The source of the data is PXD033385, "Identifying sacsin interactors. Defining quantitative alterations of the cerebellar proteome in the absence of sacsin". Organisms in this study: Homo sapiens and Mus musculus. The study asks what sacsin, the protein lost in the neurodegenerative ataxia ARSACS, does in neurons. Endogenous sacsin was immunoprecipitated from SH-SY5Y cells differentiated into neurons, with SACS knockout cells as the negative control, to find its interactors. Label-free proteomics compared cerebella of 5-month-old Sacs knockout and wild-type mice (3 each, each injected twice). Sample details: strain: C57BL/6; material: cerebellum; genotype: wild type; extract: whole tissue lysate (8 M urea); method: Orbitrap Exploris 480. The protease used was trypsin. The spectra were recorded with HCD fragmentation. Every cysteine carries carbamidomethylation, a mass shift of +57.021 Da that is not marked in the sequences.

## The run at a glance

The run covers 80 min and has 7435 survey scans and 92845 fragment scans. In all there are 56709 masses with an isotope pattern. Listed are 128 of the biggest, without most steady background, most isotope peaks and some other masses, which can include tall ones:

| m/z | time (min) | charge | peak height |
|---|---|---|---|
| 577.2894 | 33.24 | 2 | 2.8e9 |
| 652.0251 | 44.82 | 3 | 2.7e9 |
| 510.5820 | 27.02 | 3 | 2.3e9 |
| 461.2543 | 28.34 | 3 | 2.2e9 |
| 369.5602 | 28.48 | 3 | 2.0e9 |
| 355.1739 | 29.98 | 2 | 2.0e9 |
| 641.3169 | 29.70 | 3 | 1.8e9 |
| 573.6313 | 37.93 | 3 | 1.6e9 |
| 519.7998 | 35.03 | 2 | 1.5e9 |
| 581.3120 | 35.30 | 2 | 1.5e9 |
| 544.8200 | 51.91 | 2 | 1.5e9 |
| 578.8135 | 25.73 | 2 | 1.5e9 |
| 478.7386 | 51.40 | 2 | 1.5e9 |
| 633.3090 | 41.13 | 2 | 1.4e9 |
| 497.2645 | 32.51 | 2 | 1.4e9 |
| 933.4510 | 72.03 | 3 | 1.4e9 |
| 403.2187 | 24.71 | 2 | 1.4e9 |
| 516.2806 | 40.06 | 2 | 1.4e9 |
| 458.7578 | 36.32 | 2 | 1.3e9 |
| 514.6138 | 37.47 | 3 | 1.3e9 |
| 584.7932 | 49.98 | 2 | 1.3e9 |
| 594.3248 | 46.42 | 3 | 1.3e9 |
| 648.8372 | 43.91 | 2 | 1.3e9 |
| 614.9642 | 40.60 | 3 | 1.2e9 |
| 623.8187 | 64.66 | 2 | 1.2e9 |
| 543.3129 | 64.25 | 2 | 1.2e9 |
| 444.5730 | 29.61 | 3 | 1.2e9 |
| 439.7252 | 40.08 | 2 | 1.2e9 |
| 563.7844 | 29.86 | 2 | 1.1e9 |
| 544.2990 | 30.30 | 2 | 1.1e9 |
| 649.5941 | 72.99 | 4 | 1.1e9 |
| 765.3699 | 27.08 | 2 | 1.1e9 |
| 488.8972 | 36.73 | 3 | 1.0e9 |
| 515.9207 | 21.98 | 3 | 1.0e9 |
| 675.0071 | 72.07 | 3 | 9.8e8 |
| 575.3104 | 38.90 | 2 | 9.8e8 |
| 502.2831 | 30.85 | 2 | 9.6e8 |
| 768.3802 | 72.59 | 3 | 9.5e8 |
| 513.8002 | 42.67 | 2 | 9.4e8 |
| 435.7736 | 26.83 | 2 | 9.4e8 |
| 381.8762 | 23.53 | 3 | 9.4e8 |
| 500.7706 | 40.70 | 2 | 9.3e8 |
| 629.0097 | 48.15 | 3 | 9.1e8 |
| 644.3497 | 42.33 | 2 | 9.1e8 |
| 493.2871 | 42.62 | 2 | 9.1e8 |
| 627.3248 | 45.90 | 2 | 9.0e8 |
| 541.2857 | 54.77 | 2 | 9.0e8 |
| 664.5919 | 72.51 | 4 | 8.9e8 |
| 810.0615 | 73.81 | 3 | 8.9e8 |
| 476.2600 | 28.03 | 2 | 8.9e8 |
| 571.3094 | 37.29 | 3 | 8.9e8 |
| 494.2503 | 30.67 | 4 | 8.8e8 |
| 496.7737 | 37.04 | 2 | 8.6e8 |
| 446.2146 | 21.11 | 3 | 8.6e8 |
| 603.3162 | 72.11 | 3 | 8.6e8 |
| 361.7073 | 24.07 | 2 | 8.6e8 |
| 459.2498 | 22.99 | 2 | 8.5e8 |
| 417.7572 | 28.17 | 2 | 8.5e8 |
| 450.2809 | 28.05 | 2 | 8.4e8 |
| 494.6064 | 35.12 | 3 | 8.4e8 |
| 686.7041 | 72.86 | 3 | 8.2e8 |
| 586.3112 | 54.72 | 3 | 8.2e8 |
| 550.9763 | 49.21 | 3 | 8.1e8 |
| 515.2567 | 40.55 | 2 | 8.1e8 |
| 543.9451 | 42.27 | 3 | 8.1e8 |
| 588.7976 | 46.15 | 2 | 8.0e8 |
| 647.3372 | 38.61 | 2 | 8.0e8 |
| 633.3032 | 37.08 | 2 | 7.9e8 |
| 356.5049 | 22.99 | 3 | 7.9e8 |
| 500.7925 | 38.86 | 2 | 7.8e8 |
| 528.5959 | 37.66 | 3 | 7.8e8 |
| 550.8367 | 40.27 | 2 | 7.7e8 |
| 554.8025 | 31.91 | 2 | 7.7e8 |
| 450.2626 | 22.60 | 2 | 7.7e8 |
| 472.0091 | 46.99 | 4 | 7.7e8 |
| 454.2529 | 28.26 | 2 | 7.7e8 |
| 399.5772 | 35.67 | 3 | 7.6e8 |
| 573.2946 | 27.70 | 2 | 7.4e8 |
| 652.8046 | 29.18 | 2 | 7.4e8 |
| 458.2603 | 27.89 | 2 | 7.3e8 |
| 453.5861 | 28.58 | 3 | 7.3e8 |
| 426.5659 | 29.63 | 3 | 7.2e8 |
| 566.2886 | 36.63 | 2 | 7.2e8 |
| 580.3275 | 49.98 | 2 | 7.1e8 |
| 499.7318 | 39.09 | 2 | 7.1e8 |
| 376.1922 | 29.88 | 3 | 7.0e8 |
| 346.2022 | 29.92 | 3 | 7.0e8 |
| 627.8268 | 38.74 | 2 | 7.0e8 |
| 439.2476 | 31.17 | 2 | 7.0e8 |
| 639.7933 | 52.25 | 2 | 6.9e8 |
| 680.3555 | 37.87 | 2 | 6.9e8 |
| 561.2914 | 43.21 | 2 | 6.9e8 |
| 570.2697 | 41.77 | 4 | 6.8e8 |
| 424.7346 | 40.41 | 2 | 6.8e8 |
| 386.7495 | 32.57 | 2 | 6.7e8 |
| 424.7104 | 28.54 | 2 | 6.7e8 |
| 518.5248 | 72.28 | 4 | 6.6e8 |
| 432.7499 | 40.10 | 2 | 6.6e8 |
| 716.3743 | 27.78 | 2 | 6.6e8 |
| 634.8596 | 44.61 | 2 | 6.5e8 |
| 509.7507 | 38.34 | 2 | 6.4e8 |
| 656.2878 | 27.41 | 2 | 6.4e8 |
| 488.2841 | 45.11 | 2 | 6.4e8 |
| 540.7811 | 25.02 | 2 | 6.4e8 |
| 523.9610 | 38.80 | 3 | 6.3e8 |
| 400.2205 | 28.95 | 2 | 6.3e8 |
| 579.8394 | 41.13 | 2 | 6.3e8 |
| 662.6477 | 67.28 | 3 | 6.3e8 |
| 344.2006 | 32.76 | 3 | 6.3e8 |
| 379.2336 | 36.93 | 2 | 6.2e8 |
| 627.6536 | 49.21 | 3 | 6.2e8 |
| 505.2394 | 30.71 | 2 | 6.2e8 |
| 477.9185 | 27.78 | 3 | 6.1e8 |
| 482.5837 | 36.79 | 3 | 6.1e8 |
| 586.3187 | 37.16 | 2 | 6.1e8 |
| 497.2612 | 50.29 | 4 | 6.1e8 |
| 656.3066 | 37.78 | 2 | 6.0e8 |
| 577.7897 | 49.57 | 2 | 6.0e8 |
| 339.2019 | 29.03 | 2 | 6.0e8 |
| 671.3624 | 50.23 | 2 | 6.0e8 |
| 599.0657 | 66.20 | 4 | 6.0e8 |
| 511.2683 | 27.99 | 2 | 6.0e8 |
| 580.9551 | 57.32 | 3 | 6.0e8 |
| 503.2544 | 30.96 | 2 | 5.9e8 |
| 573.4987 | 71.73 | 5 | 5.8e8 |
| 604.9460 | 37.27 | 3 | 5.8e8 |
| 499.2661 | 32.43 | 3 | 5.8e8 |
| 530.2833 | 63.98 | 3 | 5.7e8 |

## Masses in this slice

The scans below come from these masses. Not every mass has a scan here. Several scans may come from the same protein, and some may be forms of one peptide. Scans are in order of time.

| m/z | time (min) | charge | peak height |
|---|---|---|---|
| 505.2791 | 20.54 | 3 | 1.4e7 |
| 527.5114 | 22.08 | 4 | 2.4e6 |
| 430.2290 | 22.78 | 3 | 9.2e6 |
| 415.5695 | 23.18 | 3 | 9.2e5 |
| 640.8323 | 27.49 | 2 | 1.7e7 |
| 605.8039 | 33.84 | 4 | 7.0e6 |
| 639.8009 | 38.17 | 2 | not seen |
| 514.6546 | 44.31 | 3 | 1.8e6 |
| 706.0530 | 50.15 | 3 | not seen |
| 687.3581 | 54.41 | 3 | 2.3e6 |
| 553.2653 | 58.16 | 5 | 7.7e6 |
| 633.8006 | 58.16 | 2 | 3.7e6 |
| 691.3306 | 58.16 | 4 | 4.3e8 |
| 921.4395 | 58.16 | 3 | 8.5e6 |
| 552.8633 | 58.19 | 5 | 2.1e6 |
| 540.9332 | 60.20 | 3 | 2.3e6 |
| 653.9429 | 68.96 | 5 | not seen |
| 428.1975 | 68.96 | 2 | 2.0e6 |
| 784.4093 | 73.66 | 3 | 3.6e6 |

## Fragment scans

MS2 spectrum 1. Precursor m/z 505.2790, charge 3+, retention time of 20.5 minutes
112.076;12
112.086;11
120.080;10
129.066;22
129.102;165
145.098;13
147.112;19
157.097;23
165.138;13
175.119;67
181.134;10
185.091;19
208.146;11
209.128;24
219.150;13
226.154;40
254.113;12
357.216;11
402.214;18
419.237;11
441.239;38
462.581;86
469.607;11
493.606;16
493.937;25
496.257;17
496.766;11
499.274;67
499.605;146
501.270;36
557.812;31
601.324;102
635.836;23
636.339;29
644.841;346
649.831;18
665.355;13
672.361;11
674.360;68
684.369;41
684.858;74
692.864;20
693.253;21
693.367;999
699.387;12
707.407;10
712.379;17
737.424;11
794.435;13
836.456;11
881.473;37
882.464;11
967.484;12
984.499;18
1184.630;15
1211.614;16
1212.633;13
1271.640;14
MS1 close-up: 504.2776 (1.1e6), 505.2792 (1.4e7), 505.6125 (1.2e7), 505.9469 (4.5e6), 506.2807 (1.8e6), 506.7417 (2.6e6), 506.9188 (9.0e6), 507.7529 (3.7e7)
Peak annotations:
mz,ion
112.086,imm R-17
120.080,imm F
157.097,b3^2
175.119,y1
185.091,int(PS)
208.146,b2-18
209.128,b2-17
226.154,b2
402.214,y3-17
419.237,y3
462.581,y13^3
499.274,parent-18^3
499.605,parent-17^3
501.270,y9^2
557.812,y10^2
601.324,y11^2
635.836,y12-18^2
636.339,y12-18^2 13C
644.841,y12^2
674.360,y6
684.369,b7
684.858,y13-17^2
693.367,y13^2
984.499,y9-17
1184.630,y11-17
1271.640,y12-17
Ranked matches:
1. KPSSLGNRPSAPFR, probability 0.99
Source protein: G-protein coupled receptor family C group 5 member B (Gprc5b, Q923Z0)

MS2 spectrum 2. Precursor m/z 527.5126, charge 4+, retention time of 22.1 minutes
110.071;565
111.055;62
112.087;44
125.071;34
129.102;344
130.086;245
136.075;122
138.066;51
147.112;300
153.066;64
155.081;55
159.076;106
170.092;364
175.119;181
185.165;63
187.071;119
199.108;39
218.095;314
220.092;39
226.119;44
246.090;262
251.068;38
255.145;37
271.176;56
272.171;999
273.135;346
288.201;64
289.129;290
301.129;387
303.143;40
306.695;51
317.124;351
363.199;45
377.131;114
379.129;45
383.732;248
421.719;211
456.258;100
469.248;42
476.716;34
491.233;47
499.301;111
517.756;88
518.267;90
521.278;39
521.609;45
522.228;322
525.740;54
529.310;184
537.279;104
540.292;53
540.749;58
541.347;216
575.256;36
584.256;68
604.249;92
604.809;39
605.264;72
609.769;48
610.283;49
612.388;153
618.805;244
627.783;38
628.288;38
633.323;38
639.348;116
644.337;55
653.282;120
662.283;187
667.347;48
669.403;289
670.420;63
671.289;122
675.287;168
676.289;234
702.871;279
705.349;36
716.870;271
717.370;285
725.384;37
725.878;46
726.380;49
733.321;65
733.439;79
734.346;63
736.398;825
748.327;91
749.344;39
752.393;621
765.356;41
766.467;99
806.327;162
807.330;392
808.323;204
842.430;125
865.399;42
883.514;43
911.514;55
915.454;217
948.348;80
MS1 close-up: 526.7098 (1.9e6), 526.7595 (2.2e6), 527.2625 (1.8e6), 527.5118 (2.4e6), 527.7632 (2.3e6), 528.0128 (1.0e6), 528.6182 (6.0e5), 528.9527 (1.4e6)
Peak annotations:
mz,ion
110.071,imm H
112.087,imm R-17
159.076,a2
175.119,y1
187.071,b2
271.176,y5^2
306.695,y6^2
383.732,y8^2
476.716,b10^2
540.749,b11^2
541.347,y5
575.256,b12-18^2
584.256,b12^2
612.388,y6
627.783,b13^2
628.288,b13^2 13C
662.283,b14-18^2
669.403,y7
671.289,b14^2
748.327,b16^2
766.467,y8
865.399,b9
Ranked matches:
1. DASPGRGSHSQSSSPGALT[Dehydrated]LGR, probability 0.85
2. another sequence or form, probability 0.15
Source protein: Synapsin-1 (Syn1, O88935)

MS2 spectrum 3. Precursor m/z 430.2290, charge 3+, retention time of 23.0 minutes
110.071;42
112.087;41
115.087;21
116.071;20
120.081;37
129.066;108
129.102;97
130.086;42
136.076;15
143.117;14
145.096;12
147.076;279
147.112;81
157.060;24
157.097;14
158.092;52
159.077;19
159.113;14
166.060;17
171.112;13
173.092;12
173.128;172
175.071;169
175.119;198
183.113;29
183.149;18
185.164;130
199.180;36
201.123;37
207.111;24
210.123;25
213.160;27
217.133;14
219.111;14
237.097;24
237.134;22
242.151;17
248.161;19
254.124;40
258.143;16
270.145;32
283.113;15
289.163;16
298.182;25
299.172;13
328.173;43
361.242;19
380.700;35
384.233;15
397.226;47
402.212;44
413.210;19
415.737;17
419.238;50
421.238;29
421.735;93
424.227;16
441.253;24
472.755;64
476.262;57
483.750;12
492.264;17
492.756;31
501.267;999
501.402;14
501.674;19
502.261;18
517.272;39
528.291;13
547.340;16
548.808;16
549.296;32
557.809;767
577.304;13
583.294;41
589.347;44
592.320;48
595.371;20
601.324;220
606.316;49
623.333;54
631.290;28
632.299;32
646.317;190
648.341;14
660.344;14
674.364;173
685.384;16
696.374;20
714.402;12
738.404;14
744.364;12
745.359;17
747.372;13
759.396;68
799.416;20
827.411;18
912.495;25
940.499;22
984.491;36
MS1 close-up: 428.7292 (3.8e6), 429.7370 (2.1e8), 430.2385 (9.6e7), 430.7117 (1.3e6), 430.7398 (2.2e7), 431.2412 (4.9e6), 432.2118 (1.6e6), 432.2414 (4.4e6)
Against scan 1, the neutral mass is about 225.15 Da lighter. Recurring here: that scan's y1, y3, y6, y9^2, y10^2 and y11^2.
Peak annotations:
mz,ion
112.087,imm R-17
120.081,imm F
143.117,int(LG-28)
147.076,a2
157.060,b2-18
158.092,y1-17
159.077,int(SA)
171.112,int(LG)
173.128,int(SL-28)
175.071,b2
175.119,y1
183.113,int(SL-18)
201.123,int(SL)
210.123,y3^2
237.134,y4-17^2
258.143,int(SLG)
270.145,b3-18
289.163,y5^2
328.173,int(GNR)
402.212,y3-17
415.737,y7^2
419.238,y3
424.227,parent-18^3
441.253,int(LGNR)
472.755,y8^2
492.264,y9-18^2
492.756,y9-17^2
501.267,y9^2
548.808,y10-18^2
549.296,y10-17^2
557.809,y10^2
577.304,y5
592.320,y11-18^2
601.324,y11^2
674.364,y6
799.416,b8
984.491,y9-17
Ranked matches:
1. SSLGNRPSAPFR, probability 0.99
Source protein: G-protein coupled receptor family C group 5 member B (Gprc5b, Q923Z0)

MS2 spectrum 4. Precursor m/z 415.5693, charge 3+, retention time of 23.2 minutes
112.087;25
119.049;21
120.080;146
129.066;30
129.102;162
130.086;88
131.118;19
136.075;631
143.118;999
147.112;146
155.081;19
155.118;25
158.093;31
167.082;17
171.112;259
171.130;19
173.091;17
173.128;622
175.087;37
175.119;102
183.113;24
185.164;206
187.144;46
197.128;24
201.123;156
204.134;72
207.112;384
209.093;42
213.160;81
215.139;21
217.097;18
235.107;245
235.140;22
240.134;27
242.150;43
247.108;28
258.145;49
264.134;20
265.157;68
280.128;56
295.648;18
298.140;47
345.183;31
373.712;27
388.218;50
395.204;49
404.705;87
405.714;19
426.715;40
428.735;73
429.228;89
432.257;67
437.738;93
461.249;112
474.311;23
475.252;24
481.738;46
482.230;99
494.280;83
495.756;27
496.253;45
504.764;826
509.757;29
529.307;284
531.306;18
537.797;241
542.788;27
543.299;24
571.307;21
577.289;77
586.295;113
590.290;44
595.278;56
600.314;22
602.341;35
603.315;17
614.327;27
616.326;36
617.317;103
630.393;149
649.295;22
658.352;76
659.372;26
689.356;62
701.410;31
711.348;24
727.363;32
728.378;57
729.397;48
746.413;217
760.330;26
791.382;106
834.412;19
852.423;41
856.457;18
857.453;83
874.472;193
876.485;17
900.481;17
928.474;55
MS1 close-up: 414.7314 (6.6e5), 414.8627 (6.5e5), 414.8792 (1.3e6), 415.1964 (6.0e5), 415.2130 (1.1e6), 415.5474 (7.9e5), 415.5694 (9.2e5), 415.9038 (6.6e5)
Peak annotations:
mz,ion
112.087,imm R-17
129.102,y1-18
130.086,y1-17
143.118,a2
147.112,y1
171.112,b2
240.134,b3-18
258.145,b3
373.712,y6^2
428.735,b8^2
429.228,y7-17^2
437.738,y7^2
494.280,y8^2
537.797,y9^2
659.372,y5
729.397,y6-17
746.413,y6
856.457,b8
857.453,y7-17
874.472,y7
Ranked matches:
1. GLSLQSNRIEK, probability 0.99
Source protein: Fasciculation and elongation protein zeta-1 (Fez1, Q8K0X8)

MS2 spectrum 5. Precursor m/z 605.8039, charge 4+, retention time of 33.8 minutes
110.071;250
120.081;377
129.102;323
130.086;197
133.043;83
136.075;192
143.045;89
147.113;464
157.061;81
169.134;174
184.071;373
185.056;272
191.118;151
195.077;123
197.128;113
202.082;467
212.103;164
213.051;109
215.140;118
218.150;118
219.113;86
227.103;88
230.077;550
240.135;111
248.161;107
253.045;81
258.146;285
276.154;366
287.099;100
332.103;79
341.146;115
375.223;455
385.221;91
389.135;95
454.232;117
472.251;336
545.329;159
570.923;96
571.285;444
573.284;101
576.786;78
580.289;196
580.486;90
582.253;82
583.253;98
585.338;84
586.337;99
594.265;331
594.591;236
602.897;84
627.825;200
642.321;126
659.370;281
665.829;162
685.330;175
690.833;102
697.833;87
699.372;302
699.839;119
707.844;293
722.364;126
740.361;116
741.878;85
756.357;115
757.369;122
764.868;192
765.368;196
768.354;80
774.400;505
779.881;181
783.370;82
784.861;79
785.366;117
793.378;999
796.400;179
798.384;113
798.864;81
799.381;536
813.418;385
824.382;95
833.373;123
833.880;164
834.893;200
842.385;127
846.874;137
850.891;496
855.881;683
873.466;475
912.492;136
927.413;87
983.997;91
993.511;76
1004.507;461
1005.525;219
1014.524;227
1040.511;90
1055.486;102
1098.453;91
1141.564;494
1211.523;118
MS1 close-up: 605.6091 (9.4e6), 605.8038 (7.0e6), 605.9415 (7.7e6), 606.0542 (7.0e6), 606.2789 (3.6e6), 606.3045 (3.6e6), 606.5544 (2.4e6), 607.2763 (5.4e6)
Peak annotations:
mz,ion
110.071,imm H
120.081,imm F
129.102,y1-18
130.086,y1-17
136.075,imm Y
147.113,y1
195.077,b2-17
212.103,b2
248.161,y2
341.146,b3
385.221,y3
454.232,b4
472.251,y4
585.338,y5
665.829,y12-17^2
690.833,b12^2
699.372,y6
796.400,y7-17
813.418,y7
912.492,y8
983.997,y17^2
Ranked matches:
1. NPEITTNRFYGSQVNNISHTK, probability 0.99
Source protein: Actin nucleation-promoting factor WASL (Wasl, Q91YD9)
Probable co-eluting peptide: NDGNCIHMVDNGIVEK [z=3] - b2 230.077, y2 276.154, b3 287.099, y3 375.223, y5 545.329, y6 659.370, y7 774.400, y8 873.466, y9 1004.507, y10 1141.564

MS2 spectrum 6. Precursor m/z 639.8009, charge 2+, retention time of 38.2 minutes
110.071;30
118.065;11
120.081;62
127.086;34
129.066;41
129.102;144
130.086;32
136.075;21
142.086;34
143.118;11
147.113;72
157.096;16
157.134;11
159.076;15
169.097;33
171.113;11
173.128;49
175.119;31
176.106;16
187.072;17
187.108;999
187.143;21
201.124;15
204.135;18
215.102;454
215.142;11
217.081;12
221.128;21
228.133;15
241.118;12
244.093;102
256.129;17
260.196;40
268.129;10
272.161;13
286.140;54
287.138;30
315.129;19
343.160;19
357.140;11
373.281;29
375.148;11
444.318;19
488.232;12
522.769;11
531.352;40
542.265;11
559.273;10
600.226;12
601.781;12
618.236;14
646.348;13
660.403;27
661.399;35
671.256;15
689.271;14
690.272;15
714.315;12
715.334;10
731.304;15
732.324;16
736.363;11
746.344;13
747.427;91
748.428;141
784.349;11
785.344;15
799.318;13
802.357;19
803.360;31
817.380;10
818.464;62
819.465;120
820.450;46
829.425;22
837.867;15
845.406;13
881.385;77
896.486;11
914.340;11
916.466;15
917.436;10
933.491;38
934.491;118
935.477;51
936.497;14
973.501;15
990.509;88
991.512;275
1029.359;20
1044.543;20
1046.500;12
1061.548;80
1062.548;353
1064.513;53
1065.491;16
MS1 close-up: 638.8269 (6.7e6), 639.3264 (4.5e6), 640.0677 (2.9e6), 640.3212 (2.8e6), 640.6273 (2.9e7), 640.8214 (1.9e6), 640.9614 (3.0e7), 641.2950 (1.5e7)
Peak annotations:
mz,ion
120.081,imm F
129.102,y1-18
130.086,y1-17
147.113,y1
187.108,a2
204.135,y2
215.102,b2
917.436,y9-18
1046.500,y10-18
1064.513,y10
Ranked matches:
1. DVEDGNANFLGK, probability 0.90
Source protein: Guanylate cyclase soluble subunit alpha-1 (Gucy1a1, Q9ERL9)
Probable co-eluting peptide: DVAGDASESALLK [z=2] - y2 260.196, b3 286.140, b4 343.160, y3 373.281, y4 444.318, y5 531.352, y7 747.427, y8 818.464, y9 933.491, y10 990.509, y11 1061.548

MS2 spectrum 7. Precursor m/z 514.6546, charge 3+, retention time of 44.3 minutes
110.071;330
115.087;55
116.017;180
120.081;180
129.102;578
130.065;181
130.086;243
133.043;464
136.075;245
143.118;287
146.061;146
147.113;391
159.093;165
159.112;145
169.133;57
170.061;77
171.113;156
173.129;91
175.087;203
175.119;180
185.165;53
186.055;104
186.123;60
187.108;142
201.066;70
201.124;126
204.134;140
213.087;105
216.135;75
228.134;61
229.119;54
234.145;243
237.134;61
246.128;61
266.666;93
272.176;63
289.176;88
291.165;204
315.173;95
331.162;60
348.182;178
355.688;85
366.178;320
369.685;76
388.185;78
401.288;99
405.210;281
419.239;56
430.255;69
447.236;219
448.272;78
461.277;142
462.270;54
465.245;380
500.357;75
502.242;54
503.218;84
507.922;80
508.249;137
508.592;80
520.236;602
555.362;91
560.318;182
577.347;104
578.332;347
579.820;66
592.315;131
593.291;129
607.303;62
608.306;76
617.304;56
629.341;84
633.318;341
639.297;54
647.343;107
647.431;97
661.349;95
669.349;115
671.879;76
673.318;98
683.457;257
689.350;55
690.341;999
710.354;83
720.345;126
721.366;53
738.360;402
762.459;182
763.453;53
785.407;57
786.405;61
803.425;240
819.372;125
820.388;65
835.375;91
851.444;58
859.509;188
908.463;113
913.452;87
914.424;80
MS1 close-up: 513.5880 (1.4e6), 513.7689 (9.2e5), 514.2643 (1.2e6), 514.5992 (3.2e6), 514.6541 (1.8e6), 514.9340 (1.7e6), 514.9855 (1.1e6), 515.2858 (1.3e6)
Peak annotations:
mz,ion
120.081,imm F
175.119,y1
401.288,y3
430.255,y7^2
448.272,b8^2
500.357,y4
555.362,b5
647.431,y5
683.457,b6
762.459,y6
859.509,y7
Ranked matches:
1. VVRSLKPDFVLIR, probability 0.90
Source protein: Synapsin-1 (Syn1, O88935)

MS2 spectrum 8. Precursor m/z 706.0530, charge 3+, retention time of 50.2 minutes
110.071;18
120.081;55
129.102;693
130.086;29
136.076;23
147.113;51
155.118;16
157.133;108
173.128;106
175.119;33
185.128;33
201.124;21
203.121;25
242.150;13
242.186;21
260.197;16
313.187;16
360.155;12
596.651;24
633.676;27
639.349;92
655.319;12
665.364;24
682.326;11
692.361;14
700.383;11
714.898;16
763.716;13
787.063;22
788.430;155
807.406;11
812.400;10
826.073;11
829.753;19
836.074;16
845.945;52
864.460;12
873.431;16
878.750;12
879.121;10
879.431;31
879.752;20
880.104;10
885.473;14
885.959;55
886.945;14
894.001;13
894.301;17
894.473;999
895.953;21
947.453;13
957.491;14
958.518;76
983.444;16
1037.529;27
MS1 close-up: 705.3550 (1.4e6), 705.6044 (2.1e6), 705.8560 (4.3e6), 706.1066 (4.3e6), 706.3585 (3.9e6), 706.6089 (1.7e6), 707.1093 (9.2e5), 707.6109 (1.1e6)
Peak annotations:
mz,ion
110.071,imm H
120.081,imm F
173.128,a2
175.119,y1
201.124,b2
242.186,int(LK)
360.155,int(PDF)
596.651,y15^3
639.349,y16^3
665.364,y11^2
682.326,y6
700.383,parent-17^3
714.898,y12^2
788.430,y13^2
845.945,y14^2
885.473,y15-18^2
885.959,y15-17^2
894.473,y15^2
947.453,y8
958.518,y16^2
Ranked matches:
1. SLKPDFVLIRQHAFSMAR, probability 0.99
Source protein: Synapsin-1 (Syn1, O88935)

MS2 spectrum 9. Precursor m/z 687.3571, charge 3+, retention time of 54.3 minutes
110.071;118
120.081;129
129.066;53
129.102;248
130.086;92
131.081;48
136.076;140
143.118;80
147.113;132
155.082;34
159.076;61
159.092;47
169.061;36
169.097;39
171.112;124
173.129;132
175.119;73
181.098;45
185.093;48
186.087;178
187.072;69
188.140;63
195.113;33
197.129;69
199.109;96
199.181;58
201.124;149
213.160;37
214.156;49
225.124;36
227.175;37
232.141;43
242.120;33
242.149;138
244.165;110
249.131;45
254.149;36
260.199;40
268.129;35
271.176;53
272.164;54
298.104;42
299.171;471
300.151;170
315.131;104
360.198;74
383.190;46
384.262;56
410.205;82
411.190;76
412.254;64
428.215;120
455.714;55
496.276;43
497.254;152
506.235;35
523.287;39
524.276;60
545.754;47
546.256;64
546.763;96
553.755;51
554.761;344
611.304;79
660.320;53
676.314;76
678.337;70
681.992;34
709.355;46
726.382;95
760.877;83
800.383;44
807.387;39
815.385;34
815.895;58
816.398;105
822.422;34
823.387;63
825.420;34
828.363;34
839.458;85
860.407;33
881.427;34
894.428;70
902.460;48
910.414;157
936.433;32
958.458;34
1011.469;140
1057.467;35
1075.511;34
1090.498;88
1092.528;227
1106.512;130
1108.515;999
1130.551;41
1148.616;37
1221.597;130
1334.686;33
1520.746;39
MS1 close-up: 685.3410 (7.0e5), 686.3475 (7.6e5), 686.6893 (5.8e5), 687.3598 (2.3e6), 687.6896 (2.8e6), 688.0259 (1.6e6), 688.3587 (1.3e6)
Peak annotations: -
Ranked matches: unidentified

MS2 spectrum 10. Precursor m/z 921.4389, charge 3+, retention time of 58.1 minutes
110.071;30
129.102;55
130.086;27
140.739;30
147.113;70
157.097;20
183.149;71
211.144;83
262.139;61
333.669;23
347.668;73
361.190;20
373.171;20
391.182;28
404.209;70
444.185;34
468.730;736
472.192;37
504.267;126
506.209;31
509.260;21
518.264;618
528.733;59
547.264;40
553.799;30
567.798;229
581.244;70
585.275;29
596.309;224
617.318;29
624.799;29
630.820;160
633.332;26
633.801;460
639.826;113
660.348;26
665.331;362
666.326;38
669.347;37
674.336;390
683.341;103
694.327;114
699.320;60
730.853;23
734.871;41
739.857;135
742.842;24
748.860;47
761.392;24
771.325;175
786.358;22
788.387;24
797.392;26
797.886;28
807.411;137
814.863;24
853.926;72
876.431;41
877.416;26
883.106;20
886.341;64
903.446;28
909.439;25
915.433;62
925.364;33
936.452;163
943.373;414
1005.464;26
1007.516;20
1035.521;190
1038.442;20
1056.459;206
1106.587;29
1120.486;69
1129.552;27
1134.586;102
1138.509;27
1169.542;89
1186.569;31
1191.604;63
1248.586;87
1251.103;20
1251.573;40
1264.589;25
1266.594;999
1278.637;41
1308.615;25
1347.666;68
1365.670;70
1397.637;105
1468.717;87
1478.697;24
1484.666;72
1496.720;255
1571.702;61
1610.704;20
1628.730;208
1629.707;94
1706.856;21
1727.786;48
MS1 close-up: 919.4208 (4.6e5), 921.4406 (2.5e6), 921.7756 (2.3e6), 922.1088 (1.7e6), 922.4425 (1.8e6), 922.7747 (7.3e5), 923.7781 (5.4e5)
Peak annotations:
mz,ion
110.071,imm H
129.102,y1-18
130.086,y1-17
147.113,y1
157.097,int(VG)
183.149,int(PL-28)
211.144,int(PL)
262.139,y2
347.668,b6^2
373.171,y3-18
391.182,y3
404.209,b7^2
444.185,b4
468.730,b8^2
472.192,y8^2
506.209,y4
509.260,b9-18^2
518.264,b9^2
528.733,y9^2
567.798,b10^2
581.244,b5
585.275,y10^2
596.309,b11^2
624.799,y11-18^2
630.820,b12-18^2
633.332,int(PLIGDH)
633.801,y11^2
639.826,b12^2
674.336,b13-18^2
683.341,b13^2
694.327,b6
699.320,y12^2
739.857,b14-18^2
742.842,y13^2
748.860,b14^2
771.325,y6
786.358,y14^2
788.387,b15-18^2
797.392,b15^2
797.886,b15^2 13C
807.411,b7
814.863,y15^2
853.926,b16^2
915.433,parent-18^3
925.364,y8-18
936.452,b8
943.373,y8
1035.521,b9
1038.442,y9-18
1056.459,y9
1106.587,a10
1134.586,b10
1169.542,y10
1186.569,b22^2
1191.604,b11
1248.586,y11-18
1266.594,y11
1278.637,b12
1308.615,b24^2
1347.666,b13-18
1365.670,b13
1397.637,y12
1468.717,a14
1478.697,b14-18
1484.666,y13
1496.720,b14
1571.702,y14
1610.704,y15-18
1628.730,y15
1706.856,b16
1727.786,y16
Ranked matches:
1. DGRDHIIEVVGSSMPLIGDHQDEDK, probability 0.99
Source protein: Synapsin-1 (Syn1, O88935)

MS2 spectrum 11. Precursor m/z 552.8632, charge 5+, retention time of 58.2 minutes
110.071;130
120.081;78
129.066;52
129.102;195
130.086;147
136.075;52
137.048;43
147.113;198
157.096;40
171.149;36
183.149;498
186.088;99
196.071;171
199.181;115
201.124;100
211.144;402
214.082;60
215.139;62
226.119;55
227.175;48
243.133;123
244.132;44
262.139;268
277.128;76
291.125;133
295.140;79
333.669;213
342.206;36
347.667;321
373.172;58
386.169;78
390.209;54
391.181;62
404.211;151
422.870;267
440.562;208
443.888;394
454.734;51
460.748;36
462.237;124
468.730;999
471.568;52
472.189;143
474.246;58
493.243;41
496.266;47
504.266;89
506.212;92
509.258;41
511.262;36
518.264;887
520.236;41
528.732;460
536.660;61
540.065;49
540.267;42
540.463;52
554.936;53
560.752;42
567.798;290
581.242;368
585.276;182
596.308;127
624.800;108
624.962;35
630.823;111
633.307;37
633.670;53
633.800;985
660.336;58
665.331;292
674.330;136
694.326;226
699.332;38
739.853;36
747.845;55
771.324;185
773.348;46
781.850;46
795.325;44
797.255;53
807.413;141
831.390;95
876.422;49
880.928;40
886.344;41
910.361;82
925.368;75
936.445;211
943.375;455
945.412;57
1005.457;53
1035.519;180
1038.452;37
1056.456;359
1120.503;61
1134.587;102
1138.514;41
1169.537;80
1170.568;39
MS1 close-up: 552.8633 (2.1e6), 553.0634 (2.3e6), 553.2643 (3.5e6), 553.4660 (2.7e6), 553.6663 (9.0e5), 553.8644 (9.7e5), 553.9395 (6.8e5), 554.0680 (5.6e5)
Relative to scan 10, this peptide measures about 2.02 Da lighter. Recurring here: that scan's y6, y8, y8^2, y9, y9^2, y10, y10^2 and y11^2. Moved by the same mass, divided by the ion's charge: that scan's b14^2 to 747.845.
Peak annotations:
mz,ion
110.071,imm H
129.102,y1-18
130.086,y1-17
147.113,y1
157.096,int(VG)
183.149,int(PL-28)
199.181,int(II-28)
211.144,int(PL)
214.082,b4-17^2
215.139,int(IE-28)
226.119,int(VGS[Dehydrated])
227.175,int(II)
243.133,int(IE)
244.132,y2-18
262.139,y2
291.125,b5^2
347.667,b6^2
373.172,y3-18
386.169,y6^2
391.181,y3
404.211,b7^2
422.870,y11^3
468.730,b8^2
472.189,y8^2
506.212,y4
509.258,b9-18^2
518.264,b9^2
528.732,y9^2
540.065,parent-64^5
540.267,parent-64^5 13C
540.463,parent-64^5 13C2
567.798,b10^2
581.242,b5
585.276,y10^2
596.308,b11^2
624.800,y11-18^2
630.823,b12^2
633.800,y11^2
665.331,b13-18^2
674.330,b13^2
694.326,b6
747.845,b14^2
771.324,y6
807.413,b7
886.344,y7
925.368,y8-18
936.445,b8
943.375,y8
1035.519,b9
1038.452,y9-18
1056.456,y9
1134.587,b10
1169.537,y10
Ranked matches:
1. DGRDHIIEVVGS[Dehydrated]SM[Oxidation]PLIGDHQDEDK, probability 0.75
2. DGRDHIIEVVGSS[Dehydrated]M[Oxidation]PLIGDHQDEDK, probability 0.10
Positional isomers that this scan does not fully resolve.
Source protein: Synapsin-1 (Syn1, O88935)

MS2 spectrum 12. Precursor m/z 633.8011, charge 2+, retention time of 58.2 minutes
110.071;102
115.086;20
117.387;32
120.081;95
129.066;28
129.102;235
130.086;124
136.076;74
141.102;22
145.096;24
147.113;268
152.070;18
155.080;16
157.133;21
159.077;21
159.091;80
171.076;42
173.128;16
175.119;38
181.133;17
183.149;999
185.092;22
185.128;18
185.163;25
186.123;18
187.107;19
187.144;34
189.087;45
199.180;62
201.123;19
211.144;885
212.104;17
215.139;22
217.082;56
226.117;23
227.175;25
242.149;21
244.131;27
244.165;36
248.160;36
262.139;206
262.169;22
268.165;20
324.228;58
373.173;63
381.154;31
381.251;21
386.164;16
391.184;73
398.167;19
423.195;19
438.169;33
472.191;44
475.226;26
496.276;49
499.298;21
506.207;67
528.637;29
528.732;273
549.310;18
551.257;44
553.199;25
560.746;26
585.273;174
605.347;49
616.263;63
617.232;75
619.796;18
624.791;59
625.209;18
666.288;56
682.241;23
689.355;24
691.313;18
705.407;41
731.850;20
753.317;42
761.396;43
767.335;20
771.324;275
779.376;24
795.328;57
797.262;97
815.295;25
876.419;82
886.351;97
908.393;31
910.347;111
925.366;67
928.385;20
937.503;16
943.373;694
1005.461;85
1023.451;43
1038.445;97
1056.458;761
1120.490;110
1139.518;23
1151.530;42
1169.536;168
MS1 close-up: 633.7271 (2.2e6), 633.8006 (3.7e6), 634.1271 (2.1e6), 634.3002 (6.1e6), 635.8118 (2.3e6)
Against scan 10, the neutral mass is about 1495.71 Da lighter. The two peak together, so the shorter may have broken off the longer in the ion source. Shared peaks include scan 10's y4, y6, y8, y8^2, y9, y9^2, y10 and y10^2. Shifted by that mass: scan 10's b16 to 211.144 (b2 here).
Peak annotations:
mz,ion
110.071,imm H
129.102,y1-18
130.086,y1-17
147.113,y1
183.149,a2
199.180,int(LI-28)
211.144,b2
227.175,int(LI)
244.131,y2-18
262.139,y2
324.228,b3
373.173,y3-18
381.251,b4
386.164,y6^2
391.184,y3
423.195,int(IGDH)
472.191,y8^2
496.276,b5
506.207,y4
528.732,y9^2
560.746,b10^2
585.273,y10^2
624.791,parent-18^2
753.317,y6-18
761.396,b7
771.324,y6
876.419,b8
886.351,y7
925.366,y8-18
943.373,y8
1005.461,b9
1038.445,y9-18
1056.458,y9
1120.490,b10
1151.530,y10-18
1169.536,y10
Ranked matches:
1. PLIGDHQDEDK, probability 0.99
Source protein: Synapsin-1 (Syn1, O88935)

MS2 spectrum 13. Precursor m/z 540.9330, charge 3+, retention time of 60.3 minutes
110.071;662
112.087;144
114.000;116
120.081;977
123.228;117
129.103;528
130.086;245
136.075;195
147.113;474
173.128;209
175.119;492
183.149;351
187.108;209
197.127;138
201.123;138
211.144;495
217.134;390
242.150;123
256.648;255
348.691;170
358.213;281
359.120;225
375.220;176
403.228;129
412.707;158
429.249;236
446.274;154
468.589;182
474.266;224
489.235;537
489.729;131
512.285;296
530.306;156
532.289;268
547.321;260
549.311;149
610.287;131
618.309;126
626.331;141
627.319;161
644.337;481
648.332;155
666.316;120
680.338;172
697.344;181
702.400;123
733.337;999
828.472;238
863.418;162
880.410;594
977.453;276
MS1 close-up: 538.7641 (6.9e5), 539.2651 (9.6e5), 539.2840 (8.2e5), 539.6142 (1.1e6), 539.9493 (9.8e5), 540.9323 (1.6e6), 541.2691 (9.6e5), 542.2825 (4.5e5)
Peak annotations:
mz,ion
120.081,imm F
129.103,y1-18
130.086,y1-17
147.113,y1
183.149,a2
211.144,b2
358.213,b3
359.120,int(DQD)
375.220,y3
429.249,b4
489.235,y8^2
512.285,b5-18
530.306,b5
618.309,y5
626.331,b6-18
627.319,b6-17
644.337,b6
733.337,y6
880.410,y7
977.453,y8
Ranked matches:
1. PLFATNPFDQDVEK, probability 0.99
Source protein: Signal transducing adapter molecule 1 (Stam, P70297)

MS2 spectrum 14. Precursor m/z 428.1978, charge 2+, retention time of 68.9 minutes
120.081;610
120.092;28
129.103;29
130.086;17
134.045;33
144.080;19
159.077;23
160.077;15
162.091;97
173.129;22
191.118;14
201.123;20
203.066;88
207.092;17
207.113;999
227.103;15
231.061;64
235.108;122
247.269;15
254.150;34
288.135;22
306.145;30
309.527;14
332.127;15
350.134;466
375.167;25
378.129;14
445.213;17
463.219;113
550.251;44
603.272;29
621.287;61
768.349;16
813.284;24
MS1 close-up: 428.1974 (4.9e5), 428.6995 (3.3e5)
Peak annotations:
mz,ion
120.081,imm F
134.045,y1
159.077,int(AS)
173.129,int(SL-28)
201.123,int(SL)
203.066,y2
207.113,a2
235.108,b2
288.135,b3-18
306.145,b3
332.127,y3-18
350.134,y3
375.167,b4-18
445.213,y4-18
463.219,y4
550.251,y5
603.272,y6-18
621.287,y6
768.349,y7
Ranked matches:
1. SFASLFS[Dehydrated]D, probability 0.70
2. SFASLFSD[Dehydrated], probability 0.15
Positional isomers that this scan does not fully resolve.
Source protein: Synapsin-1 (Syn1, O88935) (or a close relative)

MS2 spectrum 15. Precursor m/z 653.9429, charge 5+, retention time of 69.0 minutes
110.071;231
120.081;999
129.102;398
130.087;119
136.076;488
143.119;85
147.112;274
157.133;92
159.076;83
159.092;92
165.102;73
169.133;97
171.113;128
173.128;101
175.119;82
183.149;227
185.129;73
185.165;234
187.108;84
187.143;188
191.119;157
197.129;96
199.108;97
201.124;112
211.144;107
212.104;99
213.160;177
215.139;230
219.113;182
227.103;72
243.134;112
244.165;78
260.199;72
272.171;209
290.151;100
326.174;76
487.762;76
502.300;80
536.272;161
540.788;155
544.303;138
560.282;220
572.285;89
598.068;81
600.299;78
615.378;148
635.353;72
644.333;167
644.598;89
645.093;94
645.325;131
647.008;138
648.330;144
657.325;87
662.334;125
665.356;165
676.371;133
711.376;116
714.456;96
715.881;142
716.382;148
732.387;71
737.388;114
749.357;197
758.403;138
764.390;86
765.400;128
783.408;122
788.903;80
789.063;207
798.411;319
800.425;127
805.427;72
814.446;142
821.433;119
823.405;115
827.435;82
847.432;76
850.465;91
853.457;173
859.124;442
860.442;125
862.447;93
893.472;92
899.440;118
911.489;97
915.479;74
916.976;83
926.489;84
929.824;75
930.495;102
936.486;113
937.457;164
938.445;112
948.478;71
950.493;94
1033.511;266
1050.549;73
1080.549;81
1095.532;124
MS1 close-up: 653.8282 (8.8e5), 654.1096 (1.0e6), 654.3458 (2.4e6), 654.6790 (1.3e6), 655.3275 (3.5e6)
Peak annotations:
mz,ion
120.081,imm F
175.119,y1
191.119,a2
219.113,b2
272.171,y2
290.151,b3
487.762,y8^2
544.303,y9^2
572.285,b7-18
665.356,y11^2
715.881,y12^2
716.382,y12^2 13C
758.403,y6-17
765.400,y20^3
859.124,y23^3
916.976,y16^2
Ranked matches:
1. FAAATGATPIAGRFTPGTFTNQIQAAFREPR, probability 0.90
Source protein: Small ribosomal subunit protein uS2 (Rpsa, P14206)

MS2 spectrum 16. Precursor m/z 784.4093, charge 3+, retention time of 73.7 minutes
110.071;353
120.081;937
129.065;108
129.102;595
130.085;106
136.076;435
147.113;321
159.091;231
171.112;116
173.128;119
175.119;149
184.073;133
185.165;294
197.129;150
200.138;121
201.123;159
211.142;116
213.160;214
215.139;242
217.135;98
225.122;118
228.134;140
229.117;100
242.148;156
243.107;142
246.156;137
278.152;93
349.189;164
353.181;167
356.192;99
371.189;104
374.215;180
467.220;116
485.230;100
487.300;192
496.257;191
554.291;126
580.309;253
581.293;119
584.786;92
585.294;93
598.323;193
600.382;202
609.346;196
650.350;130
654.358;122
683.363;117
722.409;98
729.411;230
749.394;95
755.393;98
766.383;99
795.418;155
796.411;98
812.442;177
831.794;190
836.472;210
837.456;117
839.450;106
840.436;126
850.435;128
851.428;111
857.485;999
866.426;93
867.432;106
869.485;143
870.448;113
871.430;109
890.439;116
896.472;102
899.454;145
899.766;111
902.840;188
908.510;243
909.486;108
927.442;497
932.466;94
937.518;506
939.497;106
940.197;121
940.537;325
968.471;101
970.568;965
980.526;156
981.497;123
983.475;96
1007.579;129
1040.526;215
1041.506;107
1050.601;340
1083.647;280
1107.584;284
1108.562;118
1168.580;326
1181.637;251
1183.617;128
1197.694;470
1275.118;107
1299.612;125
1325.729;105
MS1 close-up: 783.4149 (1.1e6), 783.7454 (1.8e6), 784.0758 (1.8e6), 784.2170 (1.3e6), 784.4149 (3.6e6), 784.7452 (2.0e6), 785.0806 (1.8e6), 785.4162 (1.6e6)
Peak annotations:
mz,ion
120.081,imm F
129.102,y1-18
130.085,y1-17
147.113,y1
278.152,y2
349.189,y3
496.257,y4
584.786,b11^2
585.294,b11^2 13C
609.346,y5
683.363,b7
836.472,y7
927.442,b9
937.518,y8
1040.526,b10
1050.601,y9
1168.580,b11
1181.637,y10
1299.612,b12
Ranked matches:
1. KSSPPSVEDLQMLTNILFAMK with an M+2 precursor, probability 0.99
Source protein: Fasciculation and elongation protein zeta-1 (Fez1, Q8K0X8)

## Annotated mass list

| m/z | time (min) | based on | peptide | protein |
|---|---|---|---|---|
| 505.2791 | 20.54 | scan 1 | KPSSLGNRPSAPFR | Gprc5b |
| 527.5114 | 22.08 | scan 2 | DASPGRGSHSQSSSPGALT[Dehydrated]LGR | Syn1 |
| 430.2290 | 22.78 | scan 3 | SSLGNRPSAPFR | Gprc5b |
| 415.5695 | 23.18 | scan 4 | GLSLQSNRIEK | Fez1 |
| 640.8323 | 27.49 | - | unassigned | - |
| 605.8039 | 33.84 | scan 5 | NPEITTNRFYGSQVNNISHTK | Wasl |
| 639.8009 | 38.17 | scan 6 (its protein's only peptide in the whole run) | DVEDGNANFLGK | Gucy1a1 (rests on one peptide) |
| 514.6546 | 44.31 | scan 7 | VVRSLKPDFVLIR | Syn1 |
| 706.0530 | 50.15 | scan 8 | SLKPDFVLIRQHAFSMAR | Syn1 |
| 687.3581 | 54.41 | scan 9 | unassigned | - |
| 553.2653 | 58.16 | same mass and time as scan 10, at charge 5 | DGRDHIIEVVGSSMPLIGDHQDEDK | Syn1 |
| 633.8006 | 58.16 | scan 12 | PLIGDHQDEDK | Syn1 |
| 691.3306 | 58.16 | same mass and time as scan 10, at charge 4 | DGRDHIIEVVGSSMPLIGDHQDEDK | Syn1 |
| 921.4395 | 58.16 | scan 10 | DGRDHIIEVVGSSMPLIGDHQDEDK | Syn1 |
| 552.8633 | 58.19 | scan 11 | DGRDHIIEVVGS[Dehydrated]SM[Oxidation]PLIGDHQDEDK (site uncertain) | Syn1 |
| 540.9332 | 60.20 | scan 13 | PLFATNPFDQDVEK | Stam |
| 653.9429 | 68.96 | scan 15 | FAAATGATPIAGRFTPGTFTNQIQAAFREPR | Rpsa |
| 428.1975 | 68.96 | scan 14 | SFASLFS[Dehydrated]D (site uncertain) | Syn1 (or a close relative) |
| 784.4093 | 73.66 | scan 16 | KSSPPSVEDLQMLTNILFAMK with an M+2 precursor | Fez1 |

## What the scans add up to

- Scans 1 and 3: 2 peptides of G-protein coupled receptor family C group 5 member B (Gprc5b, Q923Z0). These scans cover residues 366-379 of its 410 residues.
- Scans 2, 7, 8, 10, 11, 12 and 14: 6 peptides of Synapsin-1 (Syn1, O88935). These scans cover residues 174-194, 379-403, 425-446 and 699-706 of its 706 residues. 1 of the peptides could also come from a close relative.
- Scans 4 and 16: 2 peptides of Fasciculation and elongation protein zeta-1 (Fez1, Q8K0X8). These scans cover residues 296-306 and 351-371 of its 392 residues.